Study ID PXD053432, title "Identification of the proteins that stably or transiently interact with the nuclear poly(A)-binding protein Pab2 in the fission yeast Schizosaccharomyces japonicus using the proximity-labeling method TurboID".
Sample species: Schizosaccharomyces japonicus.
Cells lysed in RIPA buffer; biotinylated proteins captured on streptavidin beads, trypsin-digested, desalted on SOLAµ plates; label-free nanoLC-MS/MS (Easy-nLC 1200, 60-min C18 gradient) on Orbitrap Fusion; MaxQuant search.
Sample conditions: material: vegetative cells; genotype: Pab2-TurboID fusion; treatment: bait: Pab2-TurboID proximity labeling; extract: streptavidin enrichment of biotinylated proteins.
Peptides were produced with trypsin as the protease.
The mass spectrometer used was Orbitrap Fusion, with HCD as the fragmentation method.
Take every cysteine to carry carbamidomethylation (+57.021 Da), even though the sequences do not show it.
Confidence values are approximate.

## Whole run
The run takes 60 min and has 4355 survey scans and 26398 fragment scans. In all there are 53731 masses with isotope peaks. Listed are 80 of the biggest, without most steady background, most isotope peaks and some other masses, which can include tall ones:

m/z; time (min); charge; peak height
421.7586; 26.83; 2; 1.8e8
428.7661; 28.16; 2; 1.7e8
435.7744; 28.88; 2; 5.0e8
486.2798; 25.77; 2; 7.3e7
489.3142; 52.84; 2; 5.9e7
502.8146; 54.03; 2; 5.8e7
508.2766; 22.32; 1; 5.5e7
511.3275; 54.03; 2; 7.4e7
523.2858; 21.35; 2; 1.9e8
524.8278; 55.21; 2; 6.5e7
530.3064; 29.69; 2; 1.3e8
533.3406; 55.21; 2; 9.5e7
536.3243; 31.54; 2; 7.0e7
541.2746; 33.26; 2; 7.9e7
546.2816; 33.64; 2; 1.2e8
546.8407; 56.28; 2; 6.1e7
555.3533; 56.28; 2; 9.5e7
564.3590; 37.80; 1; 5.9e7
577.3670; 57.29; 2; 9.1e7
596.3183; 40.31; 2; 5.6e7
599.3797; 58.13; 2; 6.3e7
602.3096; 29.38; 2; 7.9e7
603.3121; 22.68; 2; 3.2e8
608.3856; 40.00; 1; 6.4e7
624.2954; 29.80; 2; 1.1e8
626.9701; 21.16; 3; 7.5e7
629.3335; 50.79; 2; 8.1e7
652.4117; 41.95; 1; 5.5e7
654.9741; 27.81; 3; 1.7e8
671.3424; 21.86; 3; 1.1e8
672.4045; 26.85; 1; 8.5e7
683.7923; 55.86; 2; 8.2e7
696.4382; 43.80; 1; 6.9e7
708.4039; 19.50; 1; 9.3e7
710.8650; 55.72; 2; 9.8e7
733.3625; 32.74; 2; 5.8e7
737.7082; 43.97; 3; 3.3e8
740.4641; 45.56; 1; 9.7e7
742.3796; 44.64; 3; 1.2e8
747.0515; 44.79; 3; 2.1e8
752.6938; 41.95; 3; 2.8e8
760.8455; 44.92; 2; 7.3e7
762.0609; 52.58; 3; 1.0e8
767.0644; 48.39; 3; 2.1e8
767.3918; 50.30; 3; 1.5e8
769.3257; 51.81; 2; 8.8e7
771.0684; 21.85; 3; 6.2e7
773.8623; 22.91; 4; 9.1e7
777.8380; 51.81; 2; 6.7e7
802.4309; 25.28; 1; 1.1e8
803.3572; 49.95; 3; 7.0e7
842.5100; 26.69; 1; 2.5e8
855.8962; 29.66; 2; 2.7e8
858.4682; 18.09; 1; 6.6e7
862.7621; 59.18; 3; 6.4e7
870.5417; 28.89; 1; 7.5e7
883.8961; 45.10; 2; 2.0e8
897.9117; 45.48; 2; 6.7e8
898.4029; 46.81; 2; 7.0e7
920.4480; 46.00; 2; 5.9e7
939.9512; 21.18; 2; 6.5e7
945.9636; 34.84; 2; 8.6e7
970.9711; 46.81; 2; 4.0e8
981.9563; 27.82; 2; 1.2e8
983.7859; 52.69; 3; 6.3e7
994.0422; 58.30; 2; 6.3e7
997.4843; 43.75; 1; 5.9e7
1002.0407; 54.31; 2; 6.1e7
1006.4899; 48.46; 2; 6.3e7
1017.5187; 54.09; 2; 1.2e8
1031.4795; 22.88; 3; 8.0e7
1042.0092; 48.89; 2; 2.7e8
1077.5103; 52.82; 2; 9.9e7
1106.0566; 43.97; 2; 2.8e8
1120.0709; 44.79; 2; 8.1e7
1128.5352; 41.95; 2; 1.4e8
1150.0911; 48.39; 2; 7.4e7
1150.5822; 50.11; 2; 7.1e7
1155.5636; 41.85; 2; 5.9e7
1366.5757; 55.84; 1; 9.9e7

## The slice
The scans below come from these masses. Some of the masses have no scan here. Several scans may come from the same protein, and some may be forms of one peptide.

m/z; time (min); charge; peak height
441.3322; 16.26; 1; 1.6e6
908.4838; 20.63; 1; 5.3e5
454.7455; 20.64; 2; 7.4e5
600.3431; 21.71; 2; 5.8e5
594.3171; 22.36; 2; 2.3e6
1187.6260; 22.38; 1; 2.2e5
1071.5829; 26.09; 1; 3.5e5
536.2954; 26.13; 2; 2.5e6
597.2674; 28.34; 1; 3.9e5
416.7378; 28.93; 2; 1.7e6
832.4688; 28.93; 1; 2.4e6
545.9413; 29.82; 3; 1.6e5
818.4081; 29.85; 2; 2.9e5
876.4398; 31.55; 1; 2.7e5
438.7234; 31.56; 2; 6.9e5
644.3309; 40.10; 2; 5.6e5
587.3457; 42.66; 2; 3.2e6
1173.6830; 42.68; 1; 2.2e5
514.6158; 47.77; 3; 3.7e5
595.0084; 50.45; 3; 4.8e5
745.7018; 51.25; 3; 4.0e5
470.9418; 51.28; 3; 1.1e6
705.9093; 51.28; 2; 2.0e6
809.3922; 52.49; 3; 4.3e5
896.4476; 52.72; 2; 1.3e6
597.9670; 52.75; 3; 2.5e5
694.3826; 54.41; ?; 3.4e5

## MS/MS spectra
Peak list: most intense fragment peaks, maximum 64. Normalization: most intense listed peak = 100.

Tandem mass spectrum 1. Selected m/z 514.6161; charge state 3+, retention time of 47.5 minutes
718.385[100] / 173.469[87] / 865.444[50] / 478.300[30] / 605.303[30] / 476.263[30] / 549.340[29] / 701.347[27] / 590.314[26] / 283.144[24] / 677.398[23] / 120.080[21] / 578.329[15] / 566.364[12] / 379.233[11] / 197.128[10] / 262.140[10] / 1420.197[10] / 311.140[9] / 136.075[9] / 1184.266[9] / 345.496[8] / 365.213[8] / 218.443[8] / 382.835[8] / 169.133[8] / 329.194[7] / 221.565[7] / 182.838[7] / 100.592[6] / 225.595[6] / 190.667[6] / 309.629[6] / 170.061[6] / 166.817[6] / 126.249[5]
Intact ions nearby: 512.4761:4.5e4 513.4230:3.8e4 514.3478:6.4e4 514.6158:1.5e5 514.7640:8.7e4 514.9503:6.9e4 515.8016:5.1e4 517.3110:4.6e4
Fragment annotation: y2 +DK (262.140) | y4 +TL (476.263) | y5 +N (590.314) | y6 +Q (718.385) | y7 +F (865.444) | b2 +VP (197.128) | b4 +PA (365.213) | b5 +I (478.300) | b6 +A (549.340) | b7 +Q (677.398) | y6-NH3 (701.347) | a2 (169.133) | PPAI internal (379.233) | PPAIAQ internal (578.329) | immonium F (120.080)
What it could be:
  VPPAIAQFQNTLDK [high]
Source protein: 60S ribosomal protein L8 (rpl8, B6JVX1)

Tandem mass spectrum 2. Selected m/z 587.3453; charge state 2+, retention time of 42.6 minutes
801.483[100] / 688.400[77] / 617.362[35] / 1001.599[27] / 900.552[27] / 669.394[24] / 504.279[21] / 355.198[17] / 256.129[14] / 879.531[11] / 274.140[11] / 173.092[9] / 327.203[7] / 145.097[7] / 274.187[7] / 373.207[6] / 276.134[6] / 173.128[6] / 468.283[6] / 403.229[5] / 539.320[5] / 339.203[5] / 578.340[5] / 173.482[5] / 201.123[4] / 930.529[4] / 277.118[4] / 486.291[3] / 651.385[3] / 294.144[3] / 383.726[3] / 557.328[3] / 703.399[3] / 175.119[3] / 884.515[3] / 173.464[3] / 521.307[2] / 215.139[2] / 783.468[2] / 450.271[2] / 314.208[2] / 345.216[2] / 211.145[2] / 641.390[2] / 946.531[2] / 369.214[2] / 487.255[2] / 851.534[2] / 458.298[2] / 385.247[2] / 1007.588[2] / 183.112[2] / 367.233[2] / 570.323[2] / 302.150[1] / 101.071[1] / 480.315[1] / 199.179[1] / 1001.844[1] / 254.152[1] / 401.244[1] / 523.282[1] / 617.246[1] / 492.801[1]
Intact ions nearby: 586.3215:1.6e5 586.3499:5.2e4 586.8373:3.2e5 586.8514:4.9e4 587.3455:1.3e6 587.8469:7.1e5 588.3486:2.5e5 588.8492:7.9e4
Fragment annotation: y1 +R (175.119) | y2 +V (274.187) | y3 +E (403.229) | y4 +T (504.279) | y5 +L (617.362) | y6 +A (688.400) | y7 +L (801.483) | y7++ (401.244) | y8 +V (900.552) | y9 +T (1001.599) | b2 +TA (173.092) | b3 +T (274.140) | b4 +V (373.207) | b5 +L (486.291) | b6 +A (557.328) | y4-NH3 (487.255) | y7-H2O (783.468) | b3-H2O (256.129) | b4-H2O (355.198) | b5-H2O (468.283) | b6-H2O (539.320) | a2 (145.097) | a4 (345.216) | a5 (458.298) | p-H2O++ (578.340) | TV-CO internal (173.128) | TV-H2O internal (183.112) | TV internal (201.123) | LT internal (215.139) | TVL internal (314.208) | ATVL internal (385.247)
What it could be:
  TATVLALTEVR [high]
Source protein: 60S ribosomal protein L8 (rpl8, B6JVX1)

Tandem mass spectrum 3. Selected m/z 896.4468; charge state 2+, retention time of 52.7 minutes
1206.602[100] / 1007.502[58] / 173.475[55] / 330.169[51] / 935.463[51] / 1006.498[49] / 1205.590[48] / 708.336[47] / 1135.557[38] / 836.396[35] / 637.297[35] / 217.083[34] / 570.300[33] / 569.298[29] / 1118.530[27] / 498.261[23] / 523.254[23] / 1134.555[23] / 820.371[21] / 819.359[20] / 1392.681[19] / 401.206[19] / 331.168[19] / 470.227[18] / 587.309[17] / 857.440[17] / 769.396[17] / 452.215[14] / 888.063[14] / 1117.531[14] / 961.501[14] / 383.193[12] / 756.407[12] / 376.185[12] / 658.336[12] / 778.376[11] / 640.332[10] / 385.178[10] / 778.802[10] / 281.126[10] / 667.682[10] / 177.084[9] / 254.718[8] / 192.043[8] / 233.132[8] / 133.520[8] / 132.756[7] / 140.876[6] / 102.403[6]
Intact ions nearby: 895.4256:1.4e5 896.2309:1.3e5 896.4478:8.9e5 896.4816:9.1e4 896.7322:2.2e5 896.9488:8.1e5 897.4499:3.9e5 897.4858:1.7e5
Fragment annotation: y3 +NDK (376.185) | y4 +F (523.254) | y5 +N (637.297) | y6 +A (708.336) | y7 +Q (836.396) | y8 +V (935.463) | y9 +A (1006.498) | y10 +Q (1134.555) | y11 +A (1205.590) | b2 +SE (217.083) | b3 +L (330.169) | b4 +A (401.206) | b6 +SV (587.309) | b9 +AQA (857.440) | y10-NH3 (1117.531) | b4-H2O (383.193) | b5-H2O (470.227) | b6-H2O (569.298) | b7-H2O (640.332) | y9 13C (1007.502)
What it could be:
  SELASVAQAVQANFNDK [high]
Source protein: 60S ribosomal protein L8 (rpl8, B6JVX1)

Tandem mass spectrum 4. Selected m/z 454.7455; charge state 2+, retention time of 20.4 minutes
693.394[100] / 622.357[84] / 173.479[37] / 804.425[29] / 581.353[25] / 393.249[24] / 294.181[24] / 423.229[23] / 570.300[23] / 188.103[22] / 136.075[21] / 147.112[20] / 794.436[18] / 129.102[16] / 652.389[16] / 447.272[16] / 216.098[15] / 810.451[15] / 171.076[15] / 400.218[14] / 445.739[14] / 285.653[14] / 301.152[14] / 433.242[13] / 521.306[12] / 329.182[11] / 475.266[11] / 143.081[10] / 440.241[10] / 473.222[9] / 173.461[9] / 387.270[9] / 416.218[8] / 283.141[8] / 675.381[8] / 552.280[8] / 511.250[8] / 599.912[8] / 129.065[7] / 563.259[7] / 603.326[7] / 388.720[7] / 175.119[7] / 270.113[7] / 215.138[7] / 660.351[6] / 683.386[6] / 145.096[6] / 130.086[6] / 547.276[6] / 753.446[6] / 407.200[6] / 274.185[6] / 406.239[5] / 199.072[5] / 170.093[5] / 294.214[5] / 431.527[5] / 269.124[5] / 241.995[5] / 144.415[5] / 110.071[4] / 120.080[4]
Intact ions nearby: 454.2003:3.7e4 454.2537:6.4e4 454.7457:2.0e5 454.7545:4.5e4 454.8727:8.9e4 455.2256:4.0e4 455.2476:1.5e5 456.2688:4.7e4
Fragment annotation: y1 +K (147.112) | y2 +F (294.181) | y3 +V (393.249) | y4 +Q (521.306) | y5 +T (622.357) | y6 +A (693.394) | y7 +T (794.436) | b2 +NT (216.098) | y1-H2O (129.102) | y1-NH3 (130.086) | y6-H2O (675.381) | y7-H2O++ (388.720) | b2-NH3 (199.072) | b3-H2O (269.124) | a2 (188.103) | p-H2O++ (445.739) | ATQ-H2O internal (283.141) | ATQ internal (301.152) | TQV internal (329.182) | ATQV internal (400.218) | immonium F (120.080)
What it could be:
  NTATQVFK [high]
Source protein: 60S ribosomal protein L8 (rpl8, B6JVX1)

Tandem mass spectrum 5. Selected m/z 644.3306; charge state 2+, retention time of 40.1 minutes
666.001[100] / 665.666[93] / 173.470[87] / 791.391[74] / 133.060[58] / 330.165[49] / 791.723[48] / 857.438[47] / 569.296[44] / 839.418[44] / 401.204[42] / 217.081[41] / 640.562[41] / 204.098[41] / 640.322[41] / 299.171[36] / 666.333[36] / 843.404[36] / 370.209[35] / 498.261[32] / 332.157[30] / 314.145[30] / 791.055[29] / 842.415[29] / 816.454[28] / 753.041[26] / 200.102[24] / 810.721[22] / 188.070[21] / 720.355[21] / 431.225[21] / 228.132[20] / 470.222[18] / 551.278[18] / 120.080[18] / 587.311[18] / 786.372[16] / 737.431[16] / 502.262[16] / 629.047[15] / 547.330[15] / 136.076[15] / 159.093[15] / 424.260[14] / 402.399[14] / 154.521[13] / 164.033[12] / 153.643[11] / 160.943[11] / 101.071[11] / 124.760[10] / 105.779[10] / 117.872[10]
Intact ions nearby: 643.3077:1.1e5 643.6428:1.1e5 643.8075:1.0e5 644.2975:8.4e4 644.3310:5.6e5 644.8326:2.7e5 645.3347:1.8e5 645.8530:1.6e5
Compared with scan 3, the neutral mass is about 504.23 Da lighter. The peaks in common include that scan's b2, b3, b4 and b9. Shifted by that mass: that scan's y5 to 133.060 (y1 here), y6 to 204.098 (y2 here), y7 to 332.157 (y3 here), y8 to 431.225 (y4 here), y9 to 502.262 (y5 here).
Fragment annotation: y1 +N (133.060) | y2 +A (204.098) | y3 +Q (332.157) | y4 +V (431.225) | y5 +A (502.262) | b2 +SE (217.081) | b3 +L (330.165) | b4 +A (401.204) | b9 (857.438) | y3-H2O (314.145) | b5-H2O (470.222) | b6-H2O (569.296) | b9-H2O (839.418) | VAQ internal (299.171) | VAQA internal (370.209) | immonium Q (101.071)
What it could be:
  SELASVAQAVQAN [high]
Source protein: 60S ribosomal protein L8 (rpl8, B6JVX1)

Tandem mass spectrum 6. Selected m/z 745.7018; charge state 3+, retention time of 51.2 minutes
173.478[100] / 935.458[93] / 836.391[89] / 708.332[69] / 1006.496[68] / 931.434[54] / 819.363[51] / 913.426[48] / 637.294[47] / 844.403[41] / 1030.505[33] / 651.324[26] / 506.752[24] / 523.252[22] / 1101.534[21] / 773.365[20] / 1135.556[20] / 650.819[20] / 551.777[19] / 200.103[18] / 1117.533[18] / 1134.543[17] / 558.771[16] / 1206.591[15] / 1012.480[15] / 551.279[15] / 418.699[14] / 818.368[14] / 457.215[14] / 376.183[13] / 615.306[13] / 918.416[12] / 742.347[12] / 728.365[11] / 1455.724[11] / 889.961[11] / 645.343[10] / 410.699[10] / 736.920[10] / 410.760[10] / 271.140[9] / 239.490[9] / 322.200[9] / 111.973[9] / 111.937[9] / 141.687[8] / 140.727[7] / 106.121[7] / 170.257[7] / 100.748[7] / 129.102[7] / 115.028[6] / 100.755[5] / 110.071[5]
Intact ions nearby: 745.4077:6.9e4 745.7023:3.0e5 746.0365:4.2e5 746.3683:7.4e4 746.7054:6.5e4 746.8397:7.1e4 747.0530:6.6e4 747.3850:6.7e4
Relative to scan 3, this peptide measures about 443.20 Da heavier. Recurring here: scan 3's y3, y4, y5, y6, y7, y8, y9 and y10. Moved by the same mass: scan 3's b3 to 773.365 (b7 here), b4 to 844.403 (b8 here), b6 to 1030.505 (b10 here).
Fragment annotation: y3 +NDK (376.183) | y4 +F (523.252) | y5 +N (637.294) | y6 +A (708.332) | y7 +Q (836.391) | y7++ (418.699) | y8 +V (935.458) | y9 +A (1006.496) | y10 +Q (1134.543) | b7 (773.365) | b8 +A (844.403) | b9 +S (931.434) | b10 +V (1030.505) | b11 +A (1101.534) | b11++ (551.279) | b12++ +Q (615.306) | b13++ +A (650.819) | y1-H2O (129.102) | y7-NH3 (819.363) | y10-NH3 (1117.533) | y10-H2O++ (558.771) | b9-H2O (913.426) | b9-H2O++ (457.215) | b10-H2O++ (506.752) | AQ internal (200.103) | AQA internal (271.140) | b11++ 13C (551.777) | b13++ 13C (651.324) | y10 13C (1135.556)
What it could be:
  AEDKSELASVAQAVQANFNDK [high]
Source protein: 60S ribosomal protein L8 (rpl8, B6JVX1)

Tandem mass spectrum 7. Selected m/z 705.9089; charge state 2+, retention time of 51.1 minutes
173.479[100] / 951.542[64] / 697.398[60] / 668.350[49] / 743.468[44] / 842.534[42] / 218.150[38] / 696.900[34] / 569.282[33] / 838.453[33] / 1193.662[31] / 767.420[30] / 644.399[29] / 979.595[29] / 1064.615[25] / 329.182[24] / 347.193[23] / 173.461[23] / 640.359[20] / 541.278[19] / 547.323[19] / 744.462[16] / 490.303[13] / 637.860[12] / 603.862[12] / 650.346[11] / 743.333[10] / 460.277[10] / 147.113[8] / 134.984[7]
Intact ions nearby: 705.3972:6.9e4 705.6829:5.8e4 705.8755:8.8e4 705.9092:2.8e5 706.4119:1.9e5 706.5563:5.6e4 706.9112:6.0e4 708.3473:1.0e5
Fragment annotation: y1 +K (147.113) | y2 +A (218.150) | y3 +E (347.193) | y4 +I (460.277) | y6 +AL (644.399) | y7 +V (743.468) | y8 +V (842.534) | y9 +H (979.595) | y9++ (490.303) | y10++ +N (547.323) | y11++ +L (603.862) | b5 (569.282) | b6 +V (668.350) | b7 +V (767.420) | b8 +A (838.453) | b9 +L (951.542) | b10 +I (1064.615) | b11 +E (1193.662) | y3-H2O (329.182) | b6-H2O (650.346) | a6 (640.359) | p-H2O++ (696.900) | p-NH3++ (697.398)
What it could be:
  FGLNHVVALIEAK [high]
Source protein: 60S ribosomal protein L8 (rpl8, B6JVX1)

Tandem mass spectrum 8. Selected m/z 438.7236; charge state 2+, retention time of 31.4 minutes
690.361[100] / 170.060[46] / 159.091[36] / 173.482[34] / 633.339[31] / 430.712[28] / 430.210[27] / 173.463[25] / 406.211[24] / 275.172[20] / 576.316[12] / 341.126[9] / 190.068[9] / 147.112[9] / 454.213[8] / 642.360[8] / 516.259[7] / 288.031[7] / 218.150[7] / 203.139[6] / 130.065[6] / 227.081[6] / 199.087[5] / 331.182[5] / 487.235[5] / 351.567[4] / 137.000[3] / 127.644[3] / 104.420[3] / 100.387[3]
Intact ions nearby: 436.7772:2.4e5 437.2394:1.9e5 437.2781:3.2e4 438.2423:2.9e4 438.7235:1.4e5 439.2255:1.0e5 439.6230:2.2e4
Fragment annotation: y1 +K (147.112) | y2 +A (218.150) | y3 +G (275.172) | y4 +M (406.211) | y6 +GI (576.316) | y7 +G (633.339) | y8 +G (690.361) | p-NH3++ (430.210) | immonium W (159.091) | p-NH3++ 13C (430.712)
What it could be:
  WGGGIMGAK [high]
Source protein: 60S ribosomal protein L8 (rpl8, B6JVX1)

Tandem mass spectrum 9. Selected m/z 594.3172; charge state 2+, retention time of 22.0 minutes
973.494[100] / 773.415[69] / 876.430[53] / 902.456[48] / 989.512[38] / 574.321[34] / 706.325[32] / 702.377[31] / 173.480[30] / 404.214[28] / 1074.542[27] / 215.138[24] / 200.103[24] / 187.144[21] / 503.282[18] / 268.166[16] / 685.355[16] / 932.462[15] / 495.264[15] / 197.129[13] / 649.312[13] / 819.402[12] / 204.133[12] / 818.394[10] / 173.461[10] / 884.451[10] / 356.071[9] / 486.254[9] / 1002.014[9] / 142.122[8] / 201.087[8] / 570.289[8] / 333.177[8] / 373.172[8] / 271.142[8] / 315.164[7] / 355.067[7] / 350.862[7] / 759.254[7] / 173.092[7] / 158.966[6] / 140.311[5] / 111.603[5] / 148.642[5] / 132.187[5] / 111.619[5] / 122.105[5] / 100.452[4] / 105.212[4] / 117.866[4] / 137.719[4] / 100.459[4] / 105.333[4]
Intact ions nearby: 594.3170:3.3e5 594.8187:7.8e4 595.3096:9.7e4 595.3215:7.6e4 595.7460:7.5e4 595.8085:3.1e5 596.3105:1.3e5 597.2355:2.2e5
Fragment annotation: y2 +GK (204.133) | y3 +E (333.177) | y4 +A (404.214) | y5 +V (503.282) | y6 +A (574.321) | y7 +Q (702.377) | y8 +A (773.415) | y9 +E (902.456) | y10 +A (973.494) | y11 +T (1074.542) | b2 +LT (215.138) | b5 +AEA (486.254) | b7 +QA (685.355) | y3-H2O (315.164) | y9-H2O (884.451) | b2-H2O (197.129) | b3-H2O (268.166) | a2 (187.144) | TA internal (173.092) | AQ internal (200.103) | AE internal (201.087) | AQA internal (271.142) | TAEA internal (373.172)
What it could be:
  LTAEAQAVAEGK [high]
Source protein: 60S ribosomal protein L8 (rpl8, B6JVX1)

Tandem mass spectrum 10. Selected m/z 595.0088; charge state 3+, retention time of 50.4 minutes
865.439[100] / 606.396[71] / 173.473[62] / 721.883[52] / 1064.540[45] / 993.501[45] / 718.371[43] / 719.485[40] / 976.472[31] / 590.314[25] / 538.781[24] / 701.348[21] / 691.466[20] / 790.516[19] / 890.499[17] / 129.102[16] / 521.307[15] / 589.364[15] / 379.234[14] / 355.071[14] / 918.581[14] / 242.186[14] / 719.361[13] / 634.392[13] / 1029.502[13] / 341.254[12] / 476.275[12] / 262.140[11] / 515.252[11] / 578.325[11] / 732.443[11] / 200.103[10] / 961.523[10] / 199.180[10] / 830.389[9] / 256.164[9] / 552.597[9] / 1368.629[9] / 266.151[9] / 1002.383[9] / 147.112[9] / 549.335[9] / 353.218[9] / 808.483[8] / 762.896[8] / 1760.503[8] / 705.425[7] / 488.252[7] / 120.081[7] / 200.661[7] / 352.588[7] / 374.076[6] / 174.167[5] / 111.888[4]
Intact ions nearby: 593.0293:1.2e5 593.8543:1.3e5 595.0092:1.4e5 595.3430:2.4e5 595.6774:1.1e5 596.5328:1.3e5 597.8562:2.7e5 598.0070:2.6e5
Relative to scan 1, this peptide measures about 241.18 Da heavier. Recurring here: scan 1's y2, y4, y5, y6 and y7. Shifted by that mass: that scan's b4 to 606.396 (b6 here), b5 to 719.485 (b7 here), b6 to 790.516 (b8 here), b7 to 918.581 (b9 here).
Fragment annotation: y1 +K (147.112) | y2 +D (262.140) | y4 +TL (476.275) | y5 +N (590.314) | y6 +Q (718.371) | y7 +F (865.439) | y8 +Q (993.501) | y9 +A (1064.540) | y13++ (721.883) | b2 +LK (242.186) | b3 +V (341.254) | b6 +PPA (606.396) | b7 +I (719.485) | b8 +A (790.516) | b9 +Q (918.581) | y1-H2O (129.102) | y6-NH3 (701.348) | y8-NH3 (976.472) | y8-H2O++ (488.252) | y14-NH3++ (762.896) | b6-NH3 (589.364) | AQ internal (200.103) | AIA internal (256.164) | PPA internal (266.151) | PAIA internal (353.218) | PPAI internal (379.234) | PPAIAQ internal (578.325) | immonium F (120.081)
What it could be:
  LKVPPAIAQFQNTLDK [high]
Source protein: 60S ribosomal protein L8 (rpl8, B6JVX1)

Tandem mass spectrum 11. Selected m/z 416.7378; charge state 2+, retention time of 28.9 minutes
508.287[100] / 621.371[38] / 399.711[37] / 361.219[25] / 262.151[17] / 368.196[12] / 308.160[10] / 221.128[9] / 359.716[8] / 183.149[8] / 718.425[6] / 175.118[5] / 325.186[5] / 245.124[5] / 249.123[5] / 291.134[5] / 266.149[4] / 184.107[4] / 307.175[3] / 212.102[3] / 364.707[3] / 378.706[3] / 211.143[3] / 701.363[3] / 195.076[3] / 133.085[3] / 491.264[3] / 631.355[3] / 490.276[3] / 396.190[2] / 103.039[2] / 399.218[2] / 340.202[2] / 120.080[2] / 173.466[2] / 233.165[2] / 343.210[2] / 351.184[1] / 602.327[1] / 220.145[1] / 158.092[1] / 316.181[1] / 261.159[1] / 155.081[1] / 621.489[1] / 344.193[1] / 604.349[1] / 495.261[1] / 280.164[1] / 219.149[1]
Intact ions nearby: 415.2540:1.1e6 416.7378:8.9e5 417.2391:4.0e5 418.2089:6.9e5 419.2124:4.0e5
Fragment annotation: y1 +R (175.118) | y2 +S (262.151) | y3 +V (361.219) | y4 +F (508.287) | y5 +L (621.371) | y6 +P (718.425) | y6++ (359.716) | b2 +NP (212.102) | b3 +L (325.186) | y1-NH3 (158.092) | y2-NH3 (245.124) | y3-H2O (343.210) | y3-NH3 (344.193) | y4-H2O (490.276) | y4-NH3 (491.264) | y5-NH3 (604.349) | b2-NH3 (195.076) | b3-H2O (307.175) | b3-NH3 (308.160) | a2 (184.107) | PL-CO internal (183.149) | PL internal (211.143) | LF-CO internal (233.165) | LF internal (261.159) | immonium F (120.080)
What it could be:
  NPLFVSR [high]
Source protein: 60S ribosomal protein L8 (rpl8, B6JVX1)

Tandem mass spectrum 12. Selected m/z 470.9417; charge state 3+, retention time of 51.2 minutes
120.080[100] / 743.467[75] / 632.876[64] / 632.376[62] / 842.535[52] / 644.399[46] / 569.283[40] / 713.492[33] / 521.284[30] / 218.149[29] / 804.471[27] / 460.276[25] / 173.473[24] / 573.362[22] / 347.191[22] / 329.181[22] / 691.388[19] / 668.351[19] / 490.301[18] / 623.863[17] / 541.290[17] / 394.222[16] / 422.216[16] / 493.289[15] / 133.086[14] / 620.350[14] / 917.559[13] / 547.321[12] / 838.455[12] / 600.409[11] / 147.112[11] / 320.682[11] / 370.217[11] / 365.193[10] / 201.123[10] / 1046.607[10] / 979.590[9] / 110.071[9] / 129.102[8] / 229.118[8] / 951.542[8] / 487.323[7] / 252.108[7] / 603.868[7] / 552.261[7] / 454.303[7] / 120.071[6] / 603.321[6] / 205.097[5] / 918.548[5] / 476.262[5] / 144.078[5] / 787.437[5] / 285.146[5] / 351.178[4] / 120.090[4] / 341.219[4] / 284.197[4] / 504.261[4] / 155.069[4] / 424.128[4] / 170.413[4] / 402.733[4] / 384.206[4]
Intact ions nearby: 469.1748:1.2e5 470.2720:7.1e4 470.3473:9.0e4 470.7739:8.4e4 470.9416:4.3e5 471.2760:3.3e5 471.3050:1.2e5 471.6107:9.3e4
The same neutral mass as scan 7, at another charge and at about the same time. The peaks in common include scan 7's y4, y6, y7, y8, y9, y9++, y10++ and y11++.
Fragment annotation: y1 +K (147.112) | y2 +A (218.149) | y3 +E (347.191) | y4 +I (460.276) | y5 +L (573.362) | y6 +A (644.399) | y7 +V (743.467) | y8 +V (842.535) | y9 +H (979.590) | y9++ (490.301) | y10++ +N (547.321) | y11++ +L (603.868) | y12++ +G (632.376) | b2 +FG (205.097) | b5 +LNH (569.283) | b5++ (285.146) | b6 +V (668.351) | b8 +VA (838.455) | b9 +L (951.542) | y1-H2O (129.102) | y2-NH3 (201.123) | y3-H2O (329.181) | b5-NH3 (552.261) | b10-H2O (1046.607) | a5 (541.290) | NH internal (252.108) | VAL internal (284.197) | NHV internal (351.178) | LNH internal (365.193) | GLNH internal (422.216) | immonium H (110.071) | immonium F (120.080) | y12++ 13C (632.876)
What it could be:
  FGLNHVVALIEAK [high]
Source protein: 60S ribosomal protein L8 (rpl8, B6JVX1)

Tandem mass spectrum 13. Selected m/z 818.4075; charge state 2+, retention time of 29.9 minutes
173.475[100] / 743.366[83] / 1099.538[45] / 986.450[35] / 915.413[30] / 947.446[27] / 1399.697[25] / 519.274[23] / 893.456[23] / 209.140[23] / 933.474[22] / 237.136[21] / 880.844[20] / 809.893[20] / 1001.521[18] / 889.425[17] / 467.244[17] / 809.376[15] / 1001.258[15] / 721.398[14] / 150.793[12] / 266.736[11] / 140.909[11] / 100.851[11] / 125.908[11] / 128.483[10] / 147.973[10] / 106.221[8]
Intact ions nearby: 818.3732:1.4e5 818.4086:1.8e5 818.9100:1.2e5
Fragment annotation: y6 (743.366) | y8 +GD (915.413) | y9 +A (986.450) | y10 +L (1099.538) | y13 +NSV (1399.697) | b2 +HV (237.136) | b7 (721.398) | b9 +GD (893.456) | b5-H2O (519.274) | a2 (209.140) | p-NH3++ (809.893)
What it could be:
  HVNSVLAGDPDLQDR [fairly high]
Source protein: Fimbrin (fim1, B6K3A4)

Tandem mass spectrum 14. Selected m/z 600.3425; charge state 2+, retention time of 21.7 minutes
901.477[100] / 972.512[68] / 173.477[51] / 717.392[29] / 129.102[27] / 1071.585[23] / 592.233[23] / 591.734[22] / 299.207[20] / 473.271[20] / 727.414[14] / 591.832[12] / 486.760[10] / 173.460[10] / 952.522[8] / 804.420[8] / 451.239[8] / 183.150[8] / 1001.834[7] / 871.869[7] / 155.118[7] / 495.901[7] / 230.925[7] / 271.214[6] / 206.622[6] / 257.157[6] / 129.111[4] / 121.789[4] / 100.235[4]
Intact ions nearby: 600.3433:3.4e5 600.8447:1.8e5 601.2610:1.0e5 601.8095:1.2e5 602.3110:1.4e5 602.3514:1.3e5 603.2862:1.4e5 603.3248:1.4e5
Fragment annotation: y4 (473.271) | y6 +PF (717.392) | y7 +S (804.420) | y8 +P (901.477) | y8++ (451.239) | y9 +A (972.512) | y9++ (486.760) | y10 +V (1071.585) | b3 +KVA (299.207) | b7 (727.414) | b9 +PQ (952.522) | y1-H2O (129.102) | a3 (271.214) | p-NH3++ (591.832)
What it could be:
  KVAPSPFPQTK [high]
Source protein: 60S ribosomal protein L8 (rpl8, B6JVX1)

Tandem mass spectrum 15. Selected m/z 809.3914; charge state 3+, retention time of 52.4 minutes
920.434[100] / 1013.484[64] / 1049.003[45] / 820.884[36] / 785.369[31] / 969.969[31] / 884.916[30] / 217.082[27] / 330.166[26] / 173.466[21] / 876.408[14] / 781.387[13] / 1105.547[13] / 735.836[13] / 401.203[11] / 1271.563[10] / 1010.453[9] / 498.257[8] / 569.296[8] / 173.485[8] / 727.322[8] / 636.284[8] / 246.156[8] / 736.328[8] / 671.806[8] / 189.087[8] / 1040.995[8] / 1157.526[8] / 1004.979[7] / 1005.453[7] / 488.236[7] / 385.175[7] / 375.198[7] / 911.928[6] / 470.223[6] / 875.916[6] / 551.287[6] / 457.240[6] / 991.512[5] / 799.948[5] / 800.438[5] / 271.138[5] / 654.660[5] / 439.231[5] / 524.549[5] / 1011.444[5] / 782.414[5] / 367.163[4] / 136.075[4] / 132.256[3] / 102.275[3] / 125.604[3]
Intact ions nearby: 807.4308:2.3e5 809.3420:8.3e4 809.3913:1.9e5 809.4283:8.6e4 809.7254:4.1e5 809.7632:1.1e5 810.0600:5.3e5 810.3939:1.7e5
Against scan 3, this peptide measures about 634.27 Da heavier. Shared peaks include scan 3's b2, b3 and b4. Shifted by that mass: that scan's y3 to 1010.453 (y8 here), y4 to 1157.526 (y9 here), y5 to 1271.563 (y10 here).
Fragment annotation: y2 +AR (246.156) | y3 +E (375.198) | y6 +KYD (781.387) | y8 +ND (1010.453) | y9 +F (1157.526) | y10 +N (1271.563) | y10++ (636.284) | y11++ +A (671.806) | y12++ +Q (735.836) | y13++ +V (785.369) | y14++ +A (820.884) | y15++ +Q (884.916) | y16++ +A (920.434) | y17++ +V (969.969) | y18++ +S (1013.484) | y19++ +A (1049.003) | y20++ +L (1105.547) | b2 +SE (217.082) | b3 +L (330.166) | b4 +A (401.203) | b5 +S (488.236) | y12-NH3++ (727.322) | y15-H2O++ (875.916) | y15-NH3++ (876.408) | y16-NH3++ (911.928) | y18-NH3++ (1004.979) | b5-H2O (470.223) | b6-H2O (569.296) | a2 (189.087) | AQA internal (271.138) | immonium Y (136.075)
What it could be:
  SELASVAQAVQANFNDKYDEAR [high]
Source protein: 60S ribosomal protein L8 (rpl8, B6JVX1)

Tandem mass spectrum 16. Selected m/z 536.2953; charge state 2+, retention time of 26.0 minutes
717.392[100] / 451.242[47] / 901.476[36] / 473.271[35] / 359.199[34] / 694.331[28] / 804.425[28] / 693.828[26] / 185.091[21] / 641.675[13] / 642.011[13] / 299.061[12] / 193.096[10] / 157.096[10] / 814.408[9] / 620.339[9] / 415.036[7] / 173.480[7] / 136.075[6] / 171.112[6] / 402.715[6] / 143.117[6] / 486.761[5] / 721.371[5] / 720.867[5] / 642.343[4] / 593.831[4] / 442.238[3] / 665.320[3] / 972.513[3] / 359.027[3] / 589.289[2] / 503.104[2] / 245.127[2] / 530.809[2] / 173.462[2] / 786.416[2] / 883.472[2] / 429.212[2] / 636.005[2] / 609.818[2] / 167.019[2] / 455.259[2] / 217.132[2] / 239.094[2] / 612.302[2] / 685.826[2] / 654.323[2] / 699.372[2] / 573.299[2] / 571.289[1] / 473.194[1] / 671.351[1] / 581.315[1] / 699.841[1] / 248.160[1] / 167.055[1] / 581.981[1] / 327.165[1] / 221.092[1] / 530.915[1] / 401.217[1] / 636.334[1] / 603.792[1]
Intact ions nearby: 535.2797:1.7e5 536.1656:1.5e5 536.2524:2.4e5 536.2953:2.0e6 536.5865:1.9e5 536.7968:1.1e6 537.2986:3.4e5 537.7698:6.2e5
Compared with scan 14, this peptide measures about 128.09 Da lighter. Recurring here: that scan's y4, y6, y7, y8, y8++, y9 and y9++. Shifted by that mass: that scan's b3 to 171.112 (b2 here).
Fragment annotation: y2 +TK (248.160) | y4 +PQ (473.271) | y5 +F (620.339) | y6 +P (717.392) | y6++ (359.199) | y7 +S (804.425) | y7++ (402.715) | y8 +P (901.476) | y8++ (451.242) | y9 +A (972.513) | y9++ (486.761) | b2 +VA (171.112) | y4-H2O (455.259) | y7-H2O (786.416) | y8-H2O (883.472) | y8-H2O++ (442.238) | a2 (143.117) | PS-CO internal (157.096) | PS internal (185.091) | PF-CO internal (217.132) | PF internal (245.127) | PQT internal (327.165) | PSPF internal (429.212) | PFPQT internal (571.289) | PSPFPQ internal (654.323)
What it could be:
  VAPSPFPQTK [high]
Source protein: 60S ribosomal protein L8 (rpl8, B6JVX1)

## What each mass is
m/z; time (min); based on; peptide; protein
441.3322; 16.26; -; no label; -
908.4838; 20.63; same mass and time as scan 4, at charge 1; NTATQVFK; rpl8
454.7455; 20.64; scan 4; NTATQVFK; rpl8
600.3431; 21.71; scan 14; KVAPSPFPQTK; rpl8
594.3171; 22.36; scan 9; LTAEAQAVAEGK; rpl8
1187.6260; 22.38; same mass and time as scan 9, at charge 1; LTAEAQAVAEGK; rpl8
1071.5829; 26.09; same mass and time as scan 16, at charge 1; VAPSPFPQTK; rpl8
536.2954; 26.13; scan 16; VAPSPFPQTK; rpl8
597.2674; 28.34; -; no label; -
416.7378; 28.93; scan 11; NPLFVSR; rpl8
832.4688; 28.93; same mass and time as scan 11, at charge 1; NPLFVSR; rpl8
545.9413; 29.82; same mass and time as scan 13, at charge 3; HVNSVLAGDPDLQDR; fim1
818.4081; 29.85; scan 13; HVNSVLAGDPDLQDR; fim1
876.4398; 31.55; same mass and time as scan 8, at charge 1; WGGGIMGAK; rpl8
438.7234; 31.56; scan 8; WGGGIMGAK; rpl8
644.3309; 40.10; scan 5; SELASVAQAVQAN; rpl8
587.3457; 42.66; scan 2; TATVLALTEVR; rpl8
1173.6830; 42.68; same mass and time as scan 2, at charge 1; TATVLALTEVR; rpl8
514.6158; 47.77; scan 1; VPPAIAQFQNTLDK; rpl8
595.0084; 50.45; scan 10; LKVPPAIAQFQNTLDK; rpl8
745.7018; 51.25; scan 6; AEDKSELASVAQAVQANFNDK; rpl8
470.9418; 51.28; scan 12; FGLNHVVALIEAK; rpl8
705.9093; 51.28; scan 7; FGLNHVVALIEAK; rpl8
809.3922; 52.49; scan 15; SELASVAQAVQANFNDKYDEAR; rpl8
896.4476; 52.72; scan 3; SELASVAQAVQANFNDK; rpl8
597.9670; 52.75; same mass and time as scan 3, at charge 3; SELASVAQAVQANFNDK; rpl8
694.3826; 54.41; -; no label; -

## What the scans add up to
- Scans 1, 2, 3, 4, 5, 6, 7, 8, 9, 10, 11, 12, 14, 15 and 16: 14 peptides of 60S ribosomal protein L8 (rpl8, B6JVX1). These scans cover residues 7-17, 25-31, 70-93, 110-121, 135-147, 195-231 and 234-242 of its 260 residues.